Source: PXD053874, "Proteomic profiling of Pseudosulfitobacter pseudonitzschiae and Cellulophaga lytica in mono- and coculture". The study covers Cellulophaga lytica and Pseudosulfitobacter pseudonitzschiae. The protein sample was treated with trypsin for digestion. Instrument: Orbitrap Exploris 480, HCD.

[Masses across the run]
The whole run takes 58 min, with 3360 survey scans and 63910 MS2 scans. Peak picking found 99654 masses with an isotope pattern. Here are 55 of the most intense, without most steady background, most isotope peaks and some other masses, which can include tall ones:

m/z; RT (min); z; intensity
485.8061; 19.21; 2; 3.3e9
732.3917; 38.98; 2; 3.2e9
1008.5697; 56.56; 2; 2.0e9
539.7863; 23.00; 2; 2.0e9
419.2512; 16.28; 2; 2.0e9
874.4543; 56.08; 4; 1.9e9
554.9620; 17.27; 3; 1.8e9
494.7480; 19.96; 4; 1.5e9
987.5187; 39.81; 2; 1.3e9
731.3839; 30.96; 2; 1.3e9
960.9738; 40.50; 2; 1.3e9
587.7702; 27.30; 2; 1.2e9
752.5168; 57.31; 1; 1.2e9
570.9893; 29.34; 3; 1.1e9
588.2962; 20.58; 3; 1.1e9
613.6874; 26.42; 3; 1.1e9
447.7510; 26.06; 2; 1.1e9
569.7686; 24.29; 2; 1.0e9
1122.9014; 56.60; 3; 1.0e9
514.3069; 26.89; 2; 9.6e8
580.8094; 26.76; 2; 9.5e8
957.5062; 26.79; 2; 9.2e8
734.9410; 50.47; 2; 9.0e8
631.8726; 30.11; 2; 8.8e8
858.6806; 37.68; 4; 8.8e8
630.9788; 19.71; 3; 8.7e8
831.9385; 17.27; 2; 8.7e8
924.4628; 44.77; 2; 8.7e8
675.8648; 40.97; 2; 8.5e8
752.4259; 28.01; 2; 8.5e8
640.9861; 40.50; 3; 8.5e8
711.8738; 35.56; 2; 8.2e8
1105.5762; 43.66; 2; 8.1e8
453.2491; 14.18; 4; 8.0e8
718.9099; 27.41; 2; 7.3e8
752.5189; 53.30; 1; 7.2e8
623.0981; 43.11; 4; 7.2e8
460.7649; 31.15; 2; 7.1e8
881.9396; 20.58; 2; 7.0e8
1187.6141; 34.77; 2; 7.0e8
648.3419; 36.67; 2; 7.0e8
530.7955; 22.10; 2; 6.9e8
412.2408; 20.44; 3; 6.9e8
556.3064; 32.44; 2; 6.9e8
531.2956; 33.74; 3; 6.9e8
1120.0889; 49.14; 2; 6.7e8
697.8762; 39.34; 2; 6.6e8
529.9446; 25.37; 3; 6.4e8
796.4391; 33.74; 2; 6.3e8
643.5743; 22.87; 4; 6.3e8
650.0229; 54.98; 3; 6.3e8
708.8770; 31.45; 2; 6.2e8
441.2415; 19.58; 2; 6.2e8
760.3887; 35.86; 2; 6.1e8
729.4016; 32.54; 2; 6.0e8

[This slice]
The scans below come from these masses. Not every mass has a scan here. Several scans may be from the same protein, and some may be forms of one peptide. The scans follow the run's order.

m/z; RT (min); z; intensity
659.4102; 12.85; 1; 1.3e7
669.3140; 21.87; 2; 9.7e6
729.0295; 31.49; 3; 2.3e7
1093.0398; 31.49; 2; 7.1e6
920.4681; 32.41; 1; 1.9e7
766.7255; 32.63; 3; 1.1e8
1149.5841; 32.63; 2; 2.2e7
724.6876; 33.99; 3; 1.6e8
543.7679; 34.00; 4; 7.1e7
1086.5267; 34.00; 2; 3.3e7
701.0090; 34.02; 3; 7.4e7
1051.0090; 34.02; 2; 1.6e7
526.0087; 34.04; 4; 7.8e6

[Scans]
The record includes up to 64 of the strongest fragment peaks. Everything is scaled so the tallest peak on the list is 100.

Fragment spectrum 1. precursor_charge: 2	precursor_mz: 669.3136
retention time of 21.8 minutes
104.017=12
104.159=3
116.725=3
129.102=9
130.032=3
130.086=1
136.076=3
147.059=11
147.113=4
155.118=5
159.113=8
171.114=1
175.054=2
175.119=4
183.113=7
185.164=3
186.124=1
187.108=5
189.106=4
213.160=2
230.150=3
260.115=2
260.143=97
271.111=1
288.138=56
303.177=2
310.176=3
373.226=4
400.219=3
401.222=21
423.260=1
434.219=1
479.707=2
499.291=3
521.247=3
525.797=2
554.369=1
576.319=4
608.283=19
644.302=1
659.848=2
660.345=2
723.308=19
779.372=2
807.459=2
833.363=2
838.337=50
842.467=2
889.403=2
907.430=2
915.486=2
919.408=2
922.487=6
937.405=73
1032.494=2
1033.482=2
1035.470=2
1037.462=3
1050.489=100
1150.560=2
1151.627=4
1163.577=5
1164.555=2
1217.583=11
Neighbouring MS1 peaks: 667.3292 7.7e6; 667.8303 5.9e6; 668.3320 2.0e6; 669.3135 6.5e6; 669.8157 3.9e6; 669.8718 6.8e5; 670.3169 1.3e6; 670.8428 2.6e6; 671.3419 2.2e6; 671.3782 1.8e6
Assignment: C[+71.0371]IIVDDSSMQR - 90%
Annotation: 175.119 [y1+ +R], 303.177 [y2+ +Q], 434.219 [y3+ +M], 521.247 [y4+ +S], 608.283 [y5+ +S], 723.308 [y6+ +D], 838.337 [y7+ +D], 937.405 [y8+ +V], 1050.489 [y9+ +I], 1163.577 [y10+ +I], 288.138 [b2+ +C[+71.0371]I], 401.222 [b3+ +I], 147.059 [a1+], 260.143 [a2+], 373.226 [a3+], 185.164 [internal IV-CO], 213.160 [internal IV]
Probably co-isolated: SVTKDEALALYK/2 at m/z 669.37, with 147.113 [y1+], 187.108 [b2+], 310.176 [y2+], 423.260 [y3+], 807.459 [y7+], 922.487 [y8+], 1151.627 [y10+]

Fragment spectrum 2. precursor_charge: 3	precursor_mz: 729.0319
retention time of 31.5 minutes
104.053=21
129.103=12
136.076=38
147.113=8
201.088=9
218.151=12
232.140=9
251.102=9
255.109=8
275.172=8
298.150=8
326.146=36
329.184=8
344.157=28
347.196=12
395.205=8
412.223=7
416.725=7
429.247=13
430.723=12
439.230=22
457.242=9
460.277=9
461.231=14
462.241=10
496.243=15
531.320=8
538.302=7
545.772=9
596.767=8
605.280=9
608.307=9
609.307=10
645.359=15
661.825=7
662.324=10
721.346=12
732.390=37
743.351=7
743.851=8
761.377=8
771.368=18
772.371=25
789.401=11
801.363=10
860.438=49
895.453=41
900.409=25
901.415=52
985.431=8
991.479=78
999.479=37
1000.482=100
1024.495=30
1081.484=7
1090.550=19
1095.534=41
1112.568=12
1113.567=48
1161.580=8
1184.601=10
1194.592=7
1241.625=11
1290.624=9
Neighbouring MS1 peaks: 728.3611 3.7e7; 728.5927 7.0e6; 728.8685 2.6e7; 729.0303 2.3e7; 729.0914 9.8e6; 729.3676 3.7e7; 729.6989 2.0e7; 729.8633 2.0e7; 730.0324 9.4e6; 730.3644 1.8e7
Assignment: VNNHPNLAMVAEYSNAIEAK - 99%
Annotation: 147.113 [y1+ +K], 218.151 [y2+ +A], 347.196 [y3+ +E], 460.277 [y4+ +I], 531.320 [y5+ +A], 645.359 [y6+ +N], 732.390 [y7+ +S], 895.453 [y8+ +Y], 1024.495 [y9+ +E], 1095.534 [y10+ +A], 1194.592 [y11+ +V], 789.401 [b7+], 395.205 [b7++], 860.438 [b8+ +A], 430.723 [b8++], 991.479 [b9+ +M], 496.243 [b9++], 1090.550 [b10+ +V], 545.772 [b10++], 1161.580 [b11+ +A], 1290.624 [b12+ +E], 129.103 [y1-H2O+], 329.184 [y3-H2O+], 439.230 [y8-H2O++], 772.371 [b7-NH3+], 201.088 [internal AE], 251.102 [internal YS], 104.053 [immonium M], 136.076 [immonium Y]

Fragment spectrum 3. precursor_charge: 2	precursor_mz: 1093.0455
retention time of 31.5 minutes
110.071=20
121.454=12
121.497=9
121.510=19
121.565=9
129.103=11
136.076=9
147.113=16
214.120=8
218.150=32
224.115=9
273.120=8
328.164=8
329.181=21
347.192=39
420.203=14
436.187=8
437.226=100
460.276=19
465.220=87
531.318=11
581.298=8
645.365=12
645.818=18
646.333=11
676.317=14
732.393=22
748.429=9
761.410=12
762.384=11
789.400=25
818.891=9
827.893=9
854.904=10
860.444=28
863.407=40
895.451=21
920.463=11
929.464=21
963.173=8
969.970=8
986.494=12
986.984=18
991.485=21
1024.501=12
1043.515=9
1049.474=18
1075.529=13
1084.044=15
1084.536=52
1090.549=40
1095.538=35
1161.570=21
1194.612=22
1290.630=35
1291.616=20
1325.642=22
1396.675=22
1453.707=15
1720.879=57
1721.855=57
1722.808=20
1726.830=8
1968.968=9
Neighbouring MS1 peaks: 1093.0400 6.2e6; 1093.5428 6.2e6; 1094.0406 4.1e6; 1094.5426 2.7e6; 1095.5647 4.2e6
The same neutral mass as scan 2, in a different charge state and at about the same time. Recurring here: scan 2's y4+, y5+, y6+, y7+, y8+, y9+, y10+ and y11+.
Assignment: VNNHPNLAMVAEYSNAIEAK - 99%
Annotation: 147.113 [y1+ +K], 218.150 [y2+ +A], 347.192 [y3+ +E], 460.276 [y4+ +I], 531.318 [y5+ +A], 645.365 [y6+ +N], 732.393 [y7+ +S], 895.451 [y8+ +Y], 1024.501 [y9+ +E], 1095.538 [y10+ +A], 1194.612 [y11+ +V], 1325.642 [y12+ +M], 1396.675 [y13+ +A], 1720.879 [y16+ +PNL], 929.464 [y17++ +H], 986.494 [y18++ +N], 1043.515 [y19++ +N], 214.120 [b2+ +VN], 328.164 [b3+ +N], 465.220 [b4+ +H], 676.317 [b6+ +PN], 789.400 [b7+ +L], 860.444 [b8+ +A], 991.485 [b9+ +M], 1090.549 [b10+ +V], 1161.570 [b11+ +A], 581.298 [b11++], 1290.630 [b12+ +E], 645.818 [b12++], 1453.707 [b13+ +Y], 827.893 [b15++ +SN], 863.407 [b16++ +A], 129.103 [y1-H2O+], 329.181 [y3-H2O+], 920.463 [y17-H2O++], 818.891 [b15-H2O++], 854.904 [b16-NH3++], 437.226 [a4+], 761.410 [a7+], 1084.044 [parent-H2O++], 1084.536 [parent-NH3++], 273.120 [internal SNA], 436.187 [internal YSNA], 110.071 [immonium H], 136.076 [immonium Y]

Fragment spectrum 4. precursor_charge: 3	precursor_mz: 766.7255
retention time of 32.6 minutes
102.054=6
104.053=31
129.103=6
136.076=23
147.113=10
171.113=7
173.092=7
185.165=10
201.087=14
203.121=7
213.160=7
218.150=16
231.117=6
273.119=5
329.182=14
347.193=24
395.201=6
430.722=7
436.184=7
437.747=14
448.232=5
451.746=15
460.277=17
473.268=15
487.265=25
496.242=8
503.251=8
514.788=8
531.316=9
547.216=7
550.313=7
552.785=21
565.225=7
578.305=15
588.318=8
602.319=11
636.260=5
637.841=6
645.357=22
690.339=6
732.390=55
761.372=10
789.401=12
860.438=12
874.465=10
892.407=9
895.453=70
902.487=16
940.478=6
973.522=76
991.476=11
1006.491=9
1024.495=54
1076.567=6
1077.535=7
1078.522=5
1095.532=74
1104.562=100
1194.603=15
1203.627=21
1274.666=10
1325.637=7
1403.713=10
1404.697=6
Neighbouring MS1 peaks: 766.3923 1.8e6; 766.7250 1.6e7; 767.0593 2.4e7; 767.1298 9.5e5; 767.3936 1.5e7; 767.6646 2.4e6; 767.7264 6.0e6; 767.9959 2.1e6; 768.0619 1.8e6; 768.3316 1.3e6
Against scan 3, this peptide measures about 113.08 Da heavier. Shared peaks include that scan's y5+, y6+, y7+, y8+, y9+, y10+, y11+ and y12+. Moved by the same mass: scan 3's b4+ to 578.305 (b5+ here), b6+ to 789.401 (b7+ here), b7+ to 902.487 (b8+ here), b8+ to 973.522 (b9+ here), b9+ to 1104.562 (b10+ here).
Assignment: LVNNHPNLAMVAEYSNAIEAK - 99%
Annotation: 147.113 [y1+ +K], 218.150 [y2+ +A], 347.193 [y3+ +E], 460.277 [y4+ +I], 531.316 [y5+ +A], 645.357 [y6+ +N], 732.390 [y7+ +S], 895.453 [y8+ +Y], 448.232 [y8++], 1024.495 [y9+ +E], 1095.532 [y10+ +A], 1194.603 [y11+ +V], 1325.637 [y12+ +M], 213.160 [b2+ +LV], 578.305 [b5+ +NNH], 789.401 [b7+ +PN], 395.201 [b7++], 902.487 [b8+ +L], 451.746 [b8++], 973.522 [b9+ +A], 487.265 [b9++], 1104.562 [b10+ +M], 552.785 [b10++], 1203.627 [b11+ +V], 602.319 [b11++], 1274.666 [b12+ +A], 637.841 [b12++], 1403.713 [b13+ +E], 129.103 [y1-H2O+], 329.182 [y3-H2O+], 1006.491 [y9-H2O+], 185.165 [a2+], 550.313 [a5+], 1076.567 [a10+], 171.113 [internal VA], 173.092 [internal AE-CO], 201.087 [internal AE], 203.121 [internal MV-CO], 231.117 [internal MV], 273.119 [internal SNA], 436.184 [internal YSNA], 102.054 [immonium E], 104.053 [immonium M], 136.076 [immonium Y]

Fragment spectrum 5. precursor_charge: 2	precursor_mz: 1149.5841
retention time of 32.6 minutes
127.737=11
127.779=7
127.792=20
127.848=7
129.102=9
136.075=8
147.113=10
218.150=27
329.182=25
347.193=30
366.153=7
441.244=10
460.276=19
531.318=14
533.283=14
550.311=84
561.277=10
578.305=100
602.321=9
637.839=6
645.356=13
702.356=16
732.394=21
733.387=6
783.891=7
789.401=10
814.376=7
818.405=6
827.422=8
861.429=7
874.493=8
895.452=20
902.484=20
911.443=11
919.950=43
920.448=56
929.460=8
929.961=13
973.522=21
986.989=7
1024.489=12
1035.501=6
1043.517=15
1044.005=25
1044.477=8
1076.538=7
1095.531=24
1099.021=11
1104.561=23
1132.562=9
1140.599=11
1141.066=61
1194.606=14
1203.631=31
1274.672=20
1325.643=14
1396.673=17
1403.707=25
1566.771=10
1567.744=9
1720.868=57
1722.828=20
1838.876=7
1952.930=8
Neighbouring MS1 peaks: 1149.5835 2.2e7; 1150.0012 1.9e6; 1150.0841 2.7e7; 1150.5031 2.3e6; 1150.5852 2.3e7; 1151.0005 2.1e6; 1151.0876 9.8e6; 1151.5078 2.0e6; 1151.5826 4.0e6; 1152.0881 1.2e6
Same neutral mass as scan 4, at another charge and at about the same time. Recurring here: that scan's y5+, y6+, y7+, y8+, y9+, y10+, y11+ and y12+.
Assignment: LVNNHPNLAMVAEYSNAIEAK - 99%
Annotation: 147.113 [y1+ +K], 218.150 [y2+ +A], 347.193 [y3+ +E], 460.276 [y4+ +I], 531.318 [y5+ +A], 645.356 [y6+ +N], 732.394 [y7+ +S], 895.452 [y8+ +Y], 1024.489 [y9+ +E], 1095.531 [y10+ +A], 1194.606 [y11+ +V], 1325.643 [y12+ +M], 1396.673 [y13+ +A], 1720.868 [y16+ +PNL], 929.460 [y17++ +H], 1043.517 [y19++ +NN], 441.244 [b4+], 578.305 [b5+ +H], 789.401 [b7+ +PN], 902.484 [b8+ +L], 973.522 [b9+ +A], 1104.561 [b10+ +M], 1203.631 [b11+ +V], 602.321 [b11++], 1274.672 [b12+ +A], 637.839 [b12++], 1403.707 [b13+ +E], 702.356 [b13++], 1566.771 [b14+ +Y], 783.891 [b14++], 1838.876 [b17+ +SNA], 919.950 [b17++], 1076.538 [b20++ +IEA], 129.102 [y1-H2O+], 329.182 [y3-H2O+], 920.448 [y17-H2O++], 561.277 [b5-NH3+], 818.405 [b15-H2O++], 911.443 [b17-NH3++], 550.311 [a5+], 874.493 [a8+], 1141.066 [parent-NH3++], 366.153 [internal NNH], 136.075 [immonium Y], 929.961 [y17++ 13C]

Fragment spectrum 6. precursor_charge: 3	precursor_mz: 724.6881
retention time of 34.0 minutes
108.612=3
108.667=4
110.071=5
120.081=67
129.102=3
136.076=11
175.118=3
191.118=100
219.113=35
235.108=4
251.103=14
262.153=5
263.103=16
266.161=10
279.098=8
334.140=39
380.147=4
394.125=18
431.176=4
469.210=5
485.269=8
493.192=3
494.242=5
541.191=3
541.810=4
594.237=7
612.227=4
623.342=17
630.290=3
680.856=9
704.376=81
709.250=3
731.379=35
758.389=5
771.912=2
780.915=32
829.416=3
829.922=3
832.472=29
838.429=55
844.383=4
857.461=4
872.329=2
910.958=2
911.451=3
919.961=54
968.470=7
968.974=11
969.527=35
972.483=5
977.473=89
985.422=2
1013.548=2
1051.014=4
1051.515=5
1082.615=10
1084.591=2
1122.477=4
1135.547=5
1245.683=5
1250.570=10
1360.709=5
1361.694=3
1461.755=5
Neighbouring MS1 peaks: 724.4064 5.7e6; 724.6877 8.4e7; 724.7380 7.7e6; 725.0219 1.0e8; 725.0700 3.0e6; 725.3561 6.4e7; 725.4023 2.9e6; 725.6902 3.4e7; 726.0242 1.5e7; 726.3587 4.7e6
Assignment: AFDYDVTDYLHKPITMSR - 99%
Annotation: 175.118 [y1+ +R], 262.153 [y2+ +S], 494.242 [y4+ +TM], 704.376 [y6+ +PI], 832.472 [y7+ +K], 969.527 [y8+ +H], 485.269 [y8++], 1082.615 [y9+ +L], 541.810 [y9++], 1245.683 [y10+ +Y], 623.342 [y10++], 1360.709 [y11+ +D], 680.856 [y11++], 1461.755 [y12+ +T], 731.379 [y12++], 780.915 [y13++ +V], 838.429 [y14++ +D], 919.961 [y15++ +Y], 977.473 [y16++ +D], 1051.014 [y17++ +F], 219.113 [b2+ +AF], 334.140 [b3+ +D], 612.227 [b5+ +YD], 771.912 [y13-H2O++], 829.416 [y14-H2O++], 829.922 [y14-NH3++], 910.958 [y15-H2O++], 911.451 [y15-NH3++], 968.470 [y16-H2O++], 191.118 [a2+], 235.108 [internal FD-CO], 251.103 [internal DY-CO], 263.103 [internal FD], 266.161 [internal HK], 279.098 [internal DY], 380.147 [internal TDY], 394.125 [internal DYD], 431.176 [internal DVTD], 493.192 [internal DYDV], 541.191 [internal FDYD], 110.071 [immonium H], 120.081 [immonium F], 136.076 [immonium Y], 968.974 [y16-H2O++ 13C], 1051.515 [y17++ 13C]

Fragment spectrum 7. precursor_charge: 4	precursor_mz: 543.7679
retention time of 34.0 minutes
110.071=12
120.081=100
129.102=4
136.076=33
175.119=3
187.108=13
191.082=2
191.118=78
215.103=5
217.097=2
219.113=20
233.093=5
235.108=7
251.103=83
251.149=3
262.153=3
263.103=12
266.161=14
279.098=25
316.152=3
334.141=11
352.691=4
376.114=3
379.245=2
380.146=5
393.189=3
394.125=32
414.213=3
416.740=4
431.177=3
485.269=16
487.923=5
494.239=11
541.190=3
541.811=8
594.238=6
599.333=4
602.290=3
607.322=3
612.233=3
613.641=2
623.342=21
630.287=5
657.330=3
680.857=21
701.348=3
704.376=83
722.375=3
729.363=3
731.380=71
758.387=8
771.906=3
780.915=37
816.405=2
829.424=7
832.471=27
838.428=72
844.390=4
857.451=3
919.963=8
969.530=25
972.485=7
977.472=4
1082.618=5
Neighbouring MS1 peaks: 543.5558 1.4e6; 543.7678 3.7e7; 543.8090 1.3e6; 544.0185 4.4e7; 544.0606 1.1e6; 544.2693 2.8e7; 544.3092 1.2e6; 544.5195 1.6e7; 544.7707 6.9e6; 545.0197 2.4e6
The same neutral mass as scan 6, in a different charge state and at about the same time. The peaks in common include scan 6's y9++, y10++, y11++, y12++, y13++, y14++, y15++ and y16++.
Assignment: AFDYDVTDYLHKPITMSR - 99%
Annotation: 175.119 [y1+ +R], 262.153 [y2+ +S], 393.189 [y3+ +M], 494.239 [y4+ +T], 607.322 [y5+ +I], 704.376 [y6+ +P], 352.691 [y6++], 832.471 [y7+ +K], 416.740 [y7++], 969.530 [y8+ +H], 485.269 [y8++], 1082.618 [y9+ +L], 541.811 [y9++], 623.342 [y10++ +Y], 680.857 [y11++ +D], 731.380 [y12++ +T], 487.923 [y12+++], 780.915 [y13++ +V], 838.428 [y14++ +D], 919.963 [y15++ +Y], 613.641 [y15+++], 977.472 [y16++ +D], 219.113 [b2+ +AF], 334.141 [b3+ +D], 612.233 [b5+ +YD], 722.375 [y12-H2O++], 771.906 [y13-H2O++], 829.424 [y14-H2O++], 191.118 [a2+], 187.108 [internal DV-CO], 215.103 [internal DV], 235.108 [internal FD-CO], 251.103 [internal DY-CO], 251.149 [internal LH], 263.103 [internal FD], 266.161 [internal HK], 279.098 [internal DY], 316.152 [internal DVT], 379.245 [internal LHK], 380.146 [internal TDY], 394.125 [internal DYD], 414.213 [internal YLH], 431.177 [internal DVTD], 541.190 [internal FDYD], 110.071 [immonium H], 120.081 [immonium F], 136.076 [immonium Y]

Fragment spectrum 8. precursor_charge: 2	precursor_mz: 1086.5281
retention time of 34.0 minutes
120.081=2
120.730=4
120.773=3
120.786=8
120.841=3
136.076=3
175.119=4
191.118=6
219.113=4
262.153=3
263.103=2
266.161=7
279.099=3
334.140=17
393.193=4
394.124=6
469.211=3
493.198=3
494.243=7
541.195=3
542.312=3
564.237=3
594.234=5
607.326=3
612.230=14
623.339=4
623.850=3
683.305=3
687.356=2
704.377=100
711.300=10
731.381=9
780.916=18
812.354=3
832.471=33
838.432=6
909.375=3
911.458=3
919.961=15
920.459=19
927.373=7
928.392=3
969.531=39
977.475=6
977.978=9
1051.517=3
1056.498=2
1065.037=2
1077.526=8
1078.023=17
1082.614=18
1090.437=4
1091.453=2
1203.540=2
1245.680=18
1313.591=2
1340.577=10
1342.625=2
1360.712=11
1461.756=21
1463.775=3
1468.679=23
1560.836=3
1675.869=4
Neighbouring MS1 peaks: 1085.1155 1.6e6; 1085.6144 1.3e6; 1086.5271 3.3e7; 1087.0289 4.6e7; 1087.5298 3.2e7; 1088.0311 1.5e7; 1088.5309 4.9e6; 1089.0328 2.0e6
The same neutral mass as scan 6, in a different charge state and at about the same time. The peaks in common include that scan's y10++, y11+, y12+, y12++, y13++, y14++, y15++ and y16++.
Assignment: AFDYDVTDYLHKPITMSR - 99%
Annotation: 175.119 [y1+ +R], 262.153 [y2+ +S], 393.193 [y3+ +M], 494.243 [y4+ +T], 607.326 [y5+ +I], 704.377 [y6+ +P], 832.471 [y7+ +K], 969.531 [y8+ +H], 1082.614 [y9+ +L], 1245.680 [y10+ +Y], 623.339 [y10++], 1360.712 [y11+ +D], 1461.756 [y12+ +T], 731.381 [y12++], 1560.836 [y13+ +V], 780.916 [y13++], 1675.869 [y14+ +D], 838.432 [y14++], 919.961 [y15++ +Y], 977.475 [y16++ +D], 219.113 [b2+ +AF], 334.140 [b3+ +D], 612.230 [b5+ +YD], 711.300 [b6+ +V], 812.354 [b7+ +T], 927.373 [b8+ +D], 1090.437 [b9+ +Y], 1203.540 [b10+ +L], 1340.577 [b11+ +H], 1468.679 [b12+ +K], 687.356 [y6-NH3+], 911.458 [y15-NH3++], 909.375 [b8-H2O+], 191.118 [a2+], 683.305 [a6+], 1077.526 [parent-H2O++], 1078.023 [parent-NH3++], 263.103 [internal FD], 266.161 [internal HK], 279.099 [internal DY], 394.124 [internal DYD], 493.198 [internal DYDV], 541.195 [internal FDYD], 542.312 [internal YLHK], 120.081 [immonium F], 136.076 [immonium Y], 920.459 [y15++ 13C], 977.978 [y16++ 13C]

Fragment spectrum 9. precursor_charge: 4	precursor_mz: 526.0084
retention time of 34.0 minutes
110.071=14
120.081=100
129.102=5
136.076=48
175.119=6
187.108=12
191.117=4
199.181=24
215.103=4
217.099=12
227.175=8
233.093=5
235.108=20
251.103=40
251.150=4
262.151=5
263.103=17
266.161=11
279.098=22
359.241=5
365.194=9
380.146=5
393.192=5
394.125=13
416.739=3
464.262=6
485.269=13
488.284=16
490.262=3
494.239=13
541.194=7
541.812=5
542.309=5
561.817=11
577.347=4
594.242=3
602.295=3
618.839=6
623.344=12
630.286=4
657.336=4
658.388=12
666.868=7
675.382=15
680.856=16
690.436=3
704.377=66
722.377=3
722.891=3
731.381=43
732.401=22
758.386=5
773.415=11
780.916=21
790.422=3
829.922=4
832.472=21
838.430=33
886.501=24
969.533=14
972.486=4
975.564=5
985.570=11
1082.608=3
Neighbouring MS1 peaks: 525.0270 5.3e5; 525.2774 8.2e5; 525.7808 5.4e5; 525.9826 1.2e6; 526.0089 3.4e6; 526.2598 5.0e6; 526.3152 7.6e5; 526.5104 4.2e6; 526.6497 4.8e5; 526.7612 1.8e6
Compared with scan 8, the neutral mass is about 71.04 Da lighter. Recurring here: scan 8's y6+, y7+, y8+, y9+, y10++, y12++, y13++ and y14++. Moved by the same mass: that scan's b3+ to 263.103 (b2+ here), b5+ to 541.194 (b4+ here).
Assignment: FDYDVTDYLHKPITMSR - 99%
Annotation: 175.119 [y1+ +R], 262.151 [y2+ +S], 393.192 [y3+ +M], 494.239 [y4+ +T], 704.377 [y6+ +PI], 832.472 [y7+ +K], 416.739 [y7++], 969.533 [y8+ +H], 485.269 [y8++], 1082.608 [y9+ +L], 541.812 [y9++], 623.344 [y10++ +Y], 680.856 [y11++ +D], 731.381 [y12++ +T], 780.916 [y13++ +V], 838.430 [y14++ +D], 263.103 [b2+ +FD], 541.194 [b4+ +YD], 722.377 [y12-H2O++], 829.922 [y14-NH3++], 235.108 [a2+], 187.108 [internal DV-CO], 215.103 [internal DV], 251.103 [internal DY-CO], 251.150 [internal LH], 266.161 [internal HK], 279.098 [internal DY], 380.146 [internal TDY], 394.125 [internal DYD], 542.309 [internal YLHK], 110.071 [immonium H], 120.081 [immonium F], 136.076 [immonium Y]

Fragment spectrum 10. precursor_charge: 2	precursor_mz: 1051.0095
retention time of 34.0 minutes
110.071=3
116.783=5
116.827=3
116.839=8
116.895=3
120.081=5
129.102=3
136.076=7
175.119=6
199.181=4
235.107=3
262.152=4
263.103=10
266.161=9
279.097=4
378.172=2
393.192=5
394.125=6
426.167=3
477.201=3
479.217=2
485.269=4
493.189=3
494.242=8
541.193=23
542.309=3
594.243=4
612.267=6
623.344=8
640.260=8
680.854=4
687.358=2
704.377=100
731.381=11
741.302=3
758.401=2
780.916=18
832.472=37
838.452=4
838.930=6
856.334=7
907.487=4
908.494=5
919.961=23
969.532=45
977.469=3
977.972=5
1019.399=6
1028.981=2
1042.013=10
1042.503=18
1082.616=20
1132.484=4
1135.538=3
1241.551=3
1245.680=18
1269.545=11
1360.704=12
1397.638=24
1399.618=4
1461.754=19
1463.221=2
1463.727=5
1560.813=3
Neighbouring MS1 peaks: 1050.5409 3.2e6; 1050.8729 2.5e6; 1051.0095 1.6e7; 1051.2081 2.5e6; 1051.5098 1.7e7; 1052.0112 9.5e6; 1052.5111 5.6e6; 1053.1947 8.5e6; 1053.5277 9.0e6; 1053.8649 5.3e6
The same neutral mass as scan 9, in a different charge state and at about the same time. Shared peaks include that scan's y7+, y8+, y8++, y9+, y10++, y11++, y12++ and y13++.
Assignment: FDYDVTDYLHKPITMSR - 99%
Annotation: 175.119 [y1+ +R], 262.152 [y2+ +S], 393.192 [y3+ +M], 494.242 [y4+ +T], 704.377 [y6+ +PI], 832.472 [y7+ +K], 969.532 [y8+ +H], 485.269 [y8++], 1082.616 [y9+ +L], 1245.680 [y10+ +Y], 623.344 [y10++], 1360.704 [y11+ +D], 680.854 [y11++], 1461.754 [y12+ +T], 731.381 [y12++], 1560.813 [y13+ +V], 780.916 [y13++], 919.961 [y15++ +YD], 977.469 [y16++ +D], 263.103 [b2+ +FD], 426.167 [b3+ +Y], 541.193 [b4+ +D], 640.260 [b5+ +V], 856.334 [b7+ +TD], 1019.399 [b8+ +Y], 1132.484 [b9+ +L], 1269.545 [b10+ +H], 1397.638 [b11+ +K], 235.107 [a2+], 612.267 [a5+], 1241.551 [a10+], 1042.503 [parent-NH3++], 266.161 [internal HK], 279.097 [internal DY], 394.125 [internal DYD], 479.217 [internal YDVT], 542.309 [internal YLHK], 110.071 [immonium H], 120.081 [immonium F], 136.076 [immonium Y], 977.972 [y16++ 13C]

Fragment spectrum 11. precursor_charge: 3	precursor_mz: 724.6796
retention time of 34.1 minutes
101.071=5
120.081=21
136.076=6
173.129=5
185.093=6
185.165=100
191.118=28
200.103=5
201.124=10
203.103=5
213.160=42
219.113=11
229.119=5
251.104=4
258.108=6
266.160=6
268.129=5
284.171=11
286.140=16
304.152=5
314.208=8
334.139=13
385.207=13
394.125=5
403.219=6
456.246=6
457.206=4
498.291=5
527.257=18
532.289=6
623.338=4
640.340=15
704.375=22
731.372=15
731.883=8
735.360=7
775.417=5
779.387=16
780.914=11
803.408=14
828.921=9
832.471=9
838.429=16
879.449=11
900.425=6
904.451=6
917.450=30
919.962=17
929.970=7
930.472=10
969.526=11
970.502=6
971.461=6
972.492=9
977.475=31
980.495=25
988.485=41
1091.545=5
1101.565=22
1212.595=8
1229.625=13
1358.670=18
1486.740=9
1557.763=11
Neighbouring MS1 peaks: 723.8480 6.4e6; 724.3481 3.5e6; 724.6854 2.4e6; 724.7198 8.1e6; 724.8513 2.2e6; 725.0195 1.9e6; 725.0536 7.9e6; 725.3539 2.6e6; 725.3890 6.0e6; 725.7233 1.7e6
The same neutral mass as scan 8, in a different charge state and at about the same time. Recurring here: scan 8's y7+, y8+, y10++, y12++, y13++, y14++, y15++ and y16++.
Assignment: AFDYDVTDYLHKPITMSR - 90%
Annotation: 704.375 [y6+], 832.471 [y7+ +K], 969.526 [y8+ +H], 623.338 [y10++ +YL], 731.372 [y12++ +TD], 780.914 [y13++ +V], 838.429 [y14++ +D], 919.962 [y15++ +Y], 977.475 [y16++ +D], 219.113 [b2+ +AF], 334.139 [b3+ +D], 191.118 [a2+], 394.125 [internal DYD], 120.081 [immonium F], 136.076 [immonium Y]

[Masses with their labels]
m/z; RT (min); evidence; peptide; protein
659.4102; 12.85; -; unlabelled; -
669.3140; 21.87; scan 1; C[+71.0371]IIVDDSSMQR; Two component transcriptional regulator, LytTR family (F0RHN8)
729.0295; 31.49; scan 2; VNNHPNLAMVAEYSNAIEAK; Two component transcriptional regulator, LytTR family (F0RHN8)
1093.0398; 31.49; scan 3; VNNHPNLAMVAEYSNAIEAK; Two component transcriptional regulator, LytTR family (F0RHN8)
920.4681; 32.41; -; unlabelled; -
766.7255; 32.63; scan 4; LVNNHPNLAMVAEYSNAIEAK; Two component transcriptional regulator, LytTR family (F0RHN8)
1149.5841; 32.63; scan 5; LVNNHPNLAMVAEYSNAIEAK; Two component transcriptional regulator, LytTR family (F0RHN8)
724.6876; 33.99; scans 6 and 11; AFDYDVTDYLHKPITMSR; Two component transcriptional regulator, LytTR family (F0RHN8)
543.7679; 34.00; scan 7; AFDYDVTDYLHKPITMSR; Two component transcriptional regulator, LytTR family (F0RHN8)
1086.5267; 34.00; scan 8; AFDYDVTDYLHKPITMSR; Two component transcriptional regulator, LytTR family (F0RHN8)
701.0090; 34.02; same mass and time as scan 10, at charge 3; FDYDVTDYLHKPITMSR; Two component transcriptional regulator, LytTR family (F0RHN8)
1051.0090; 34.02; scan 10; FDYDVTDYLHKPITMSR; Two component transcriptional regulator, LytTR family (F0RHN8)
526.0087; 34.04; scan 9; FDYDVTDYLHKPITMSR; Two component transcriptional regulator, LytTR family (F0RHN8)

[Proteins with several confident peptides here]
- Scans 1, 2, 3, 4, 5, 6, 7, 8, 9, 10 and 11: 5 peptides of Two component transcriptional regulator, LytTR family (Celly_0312, F0RHN8). These scans cover residues 5-15, 21-41 and 89-106 of its 230 residues.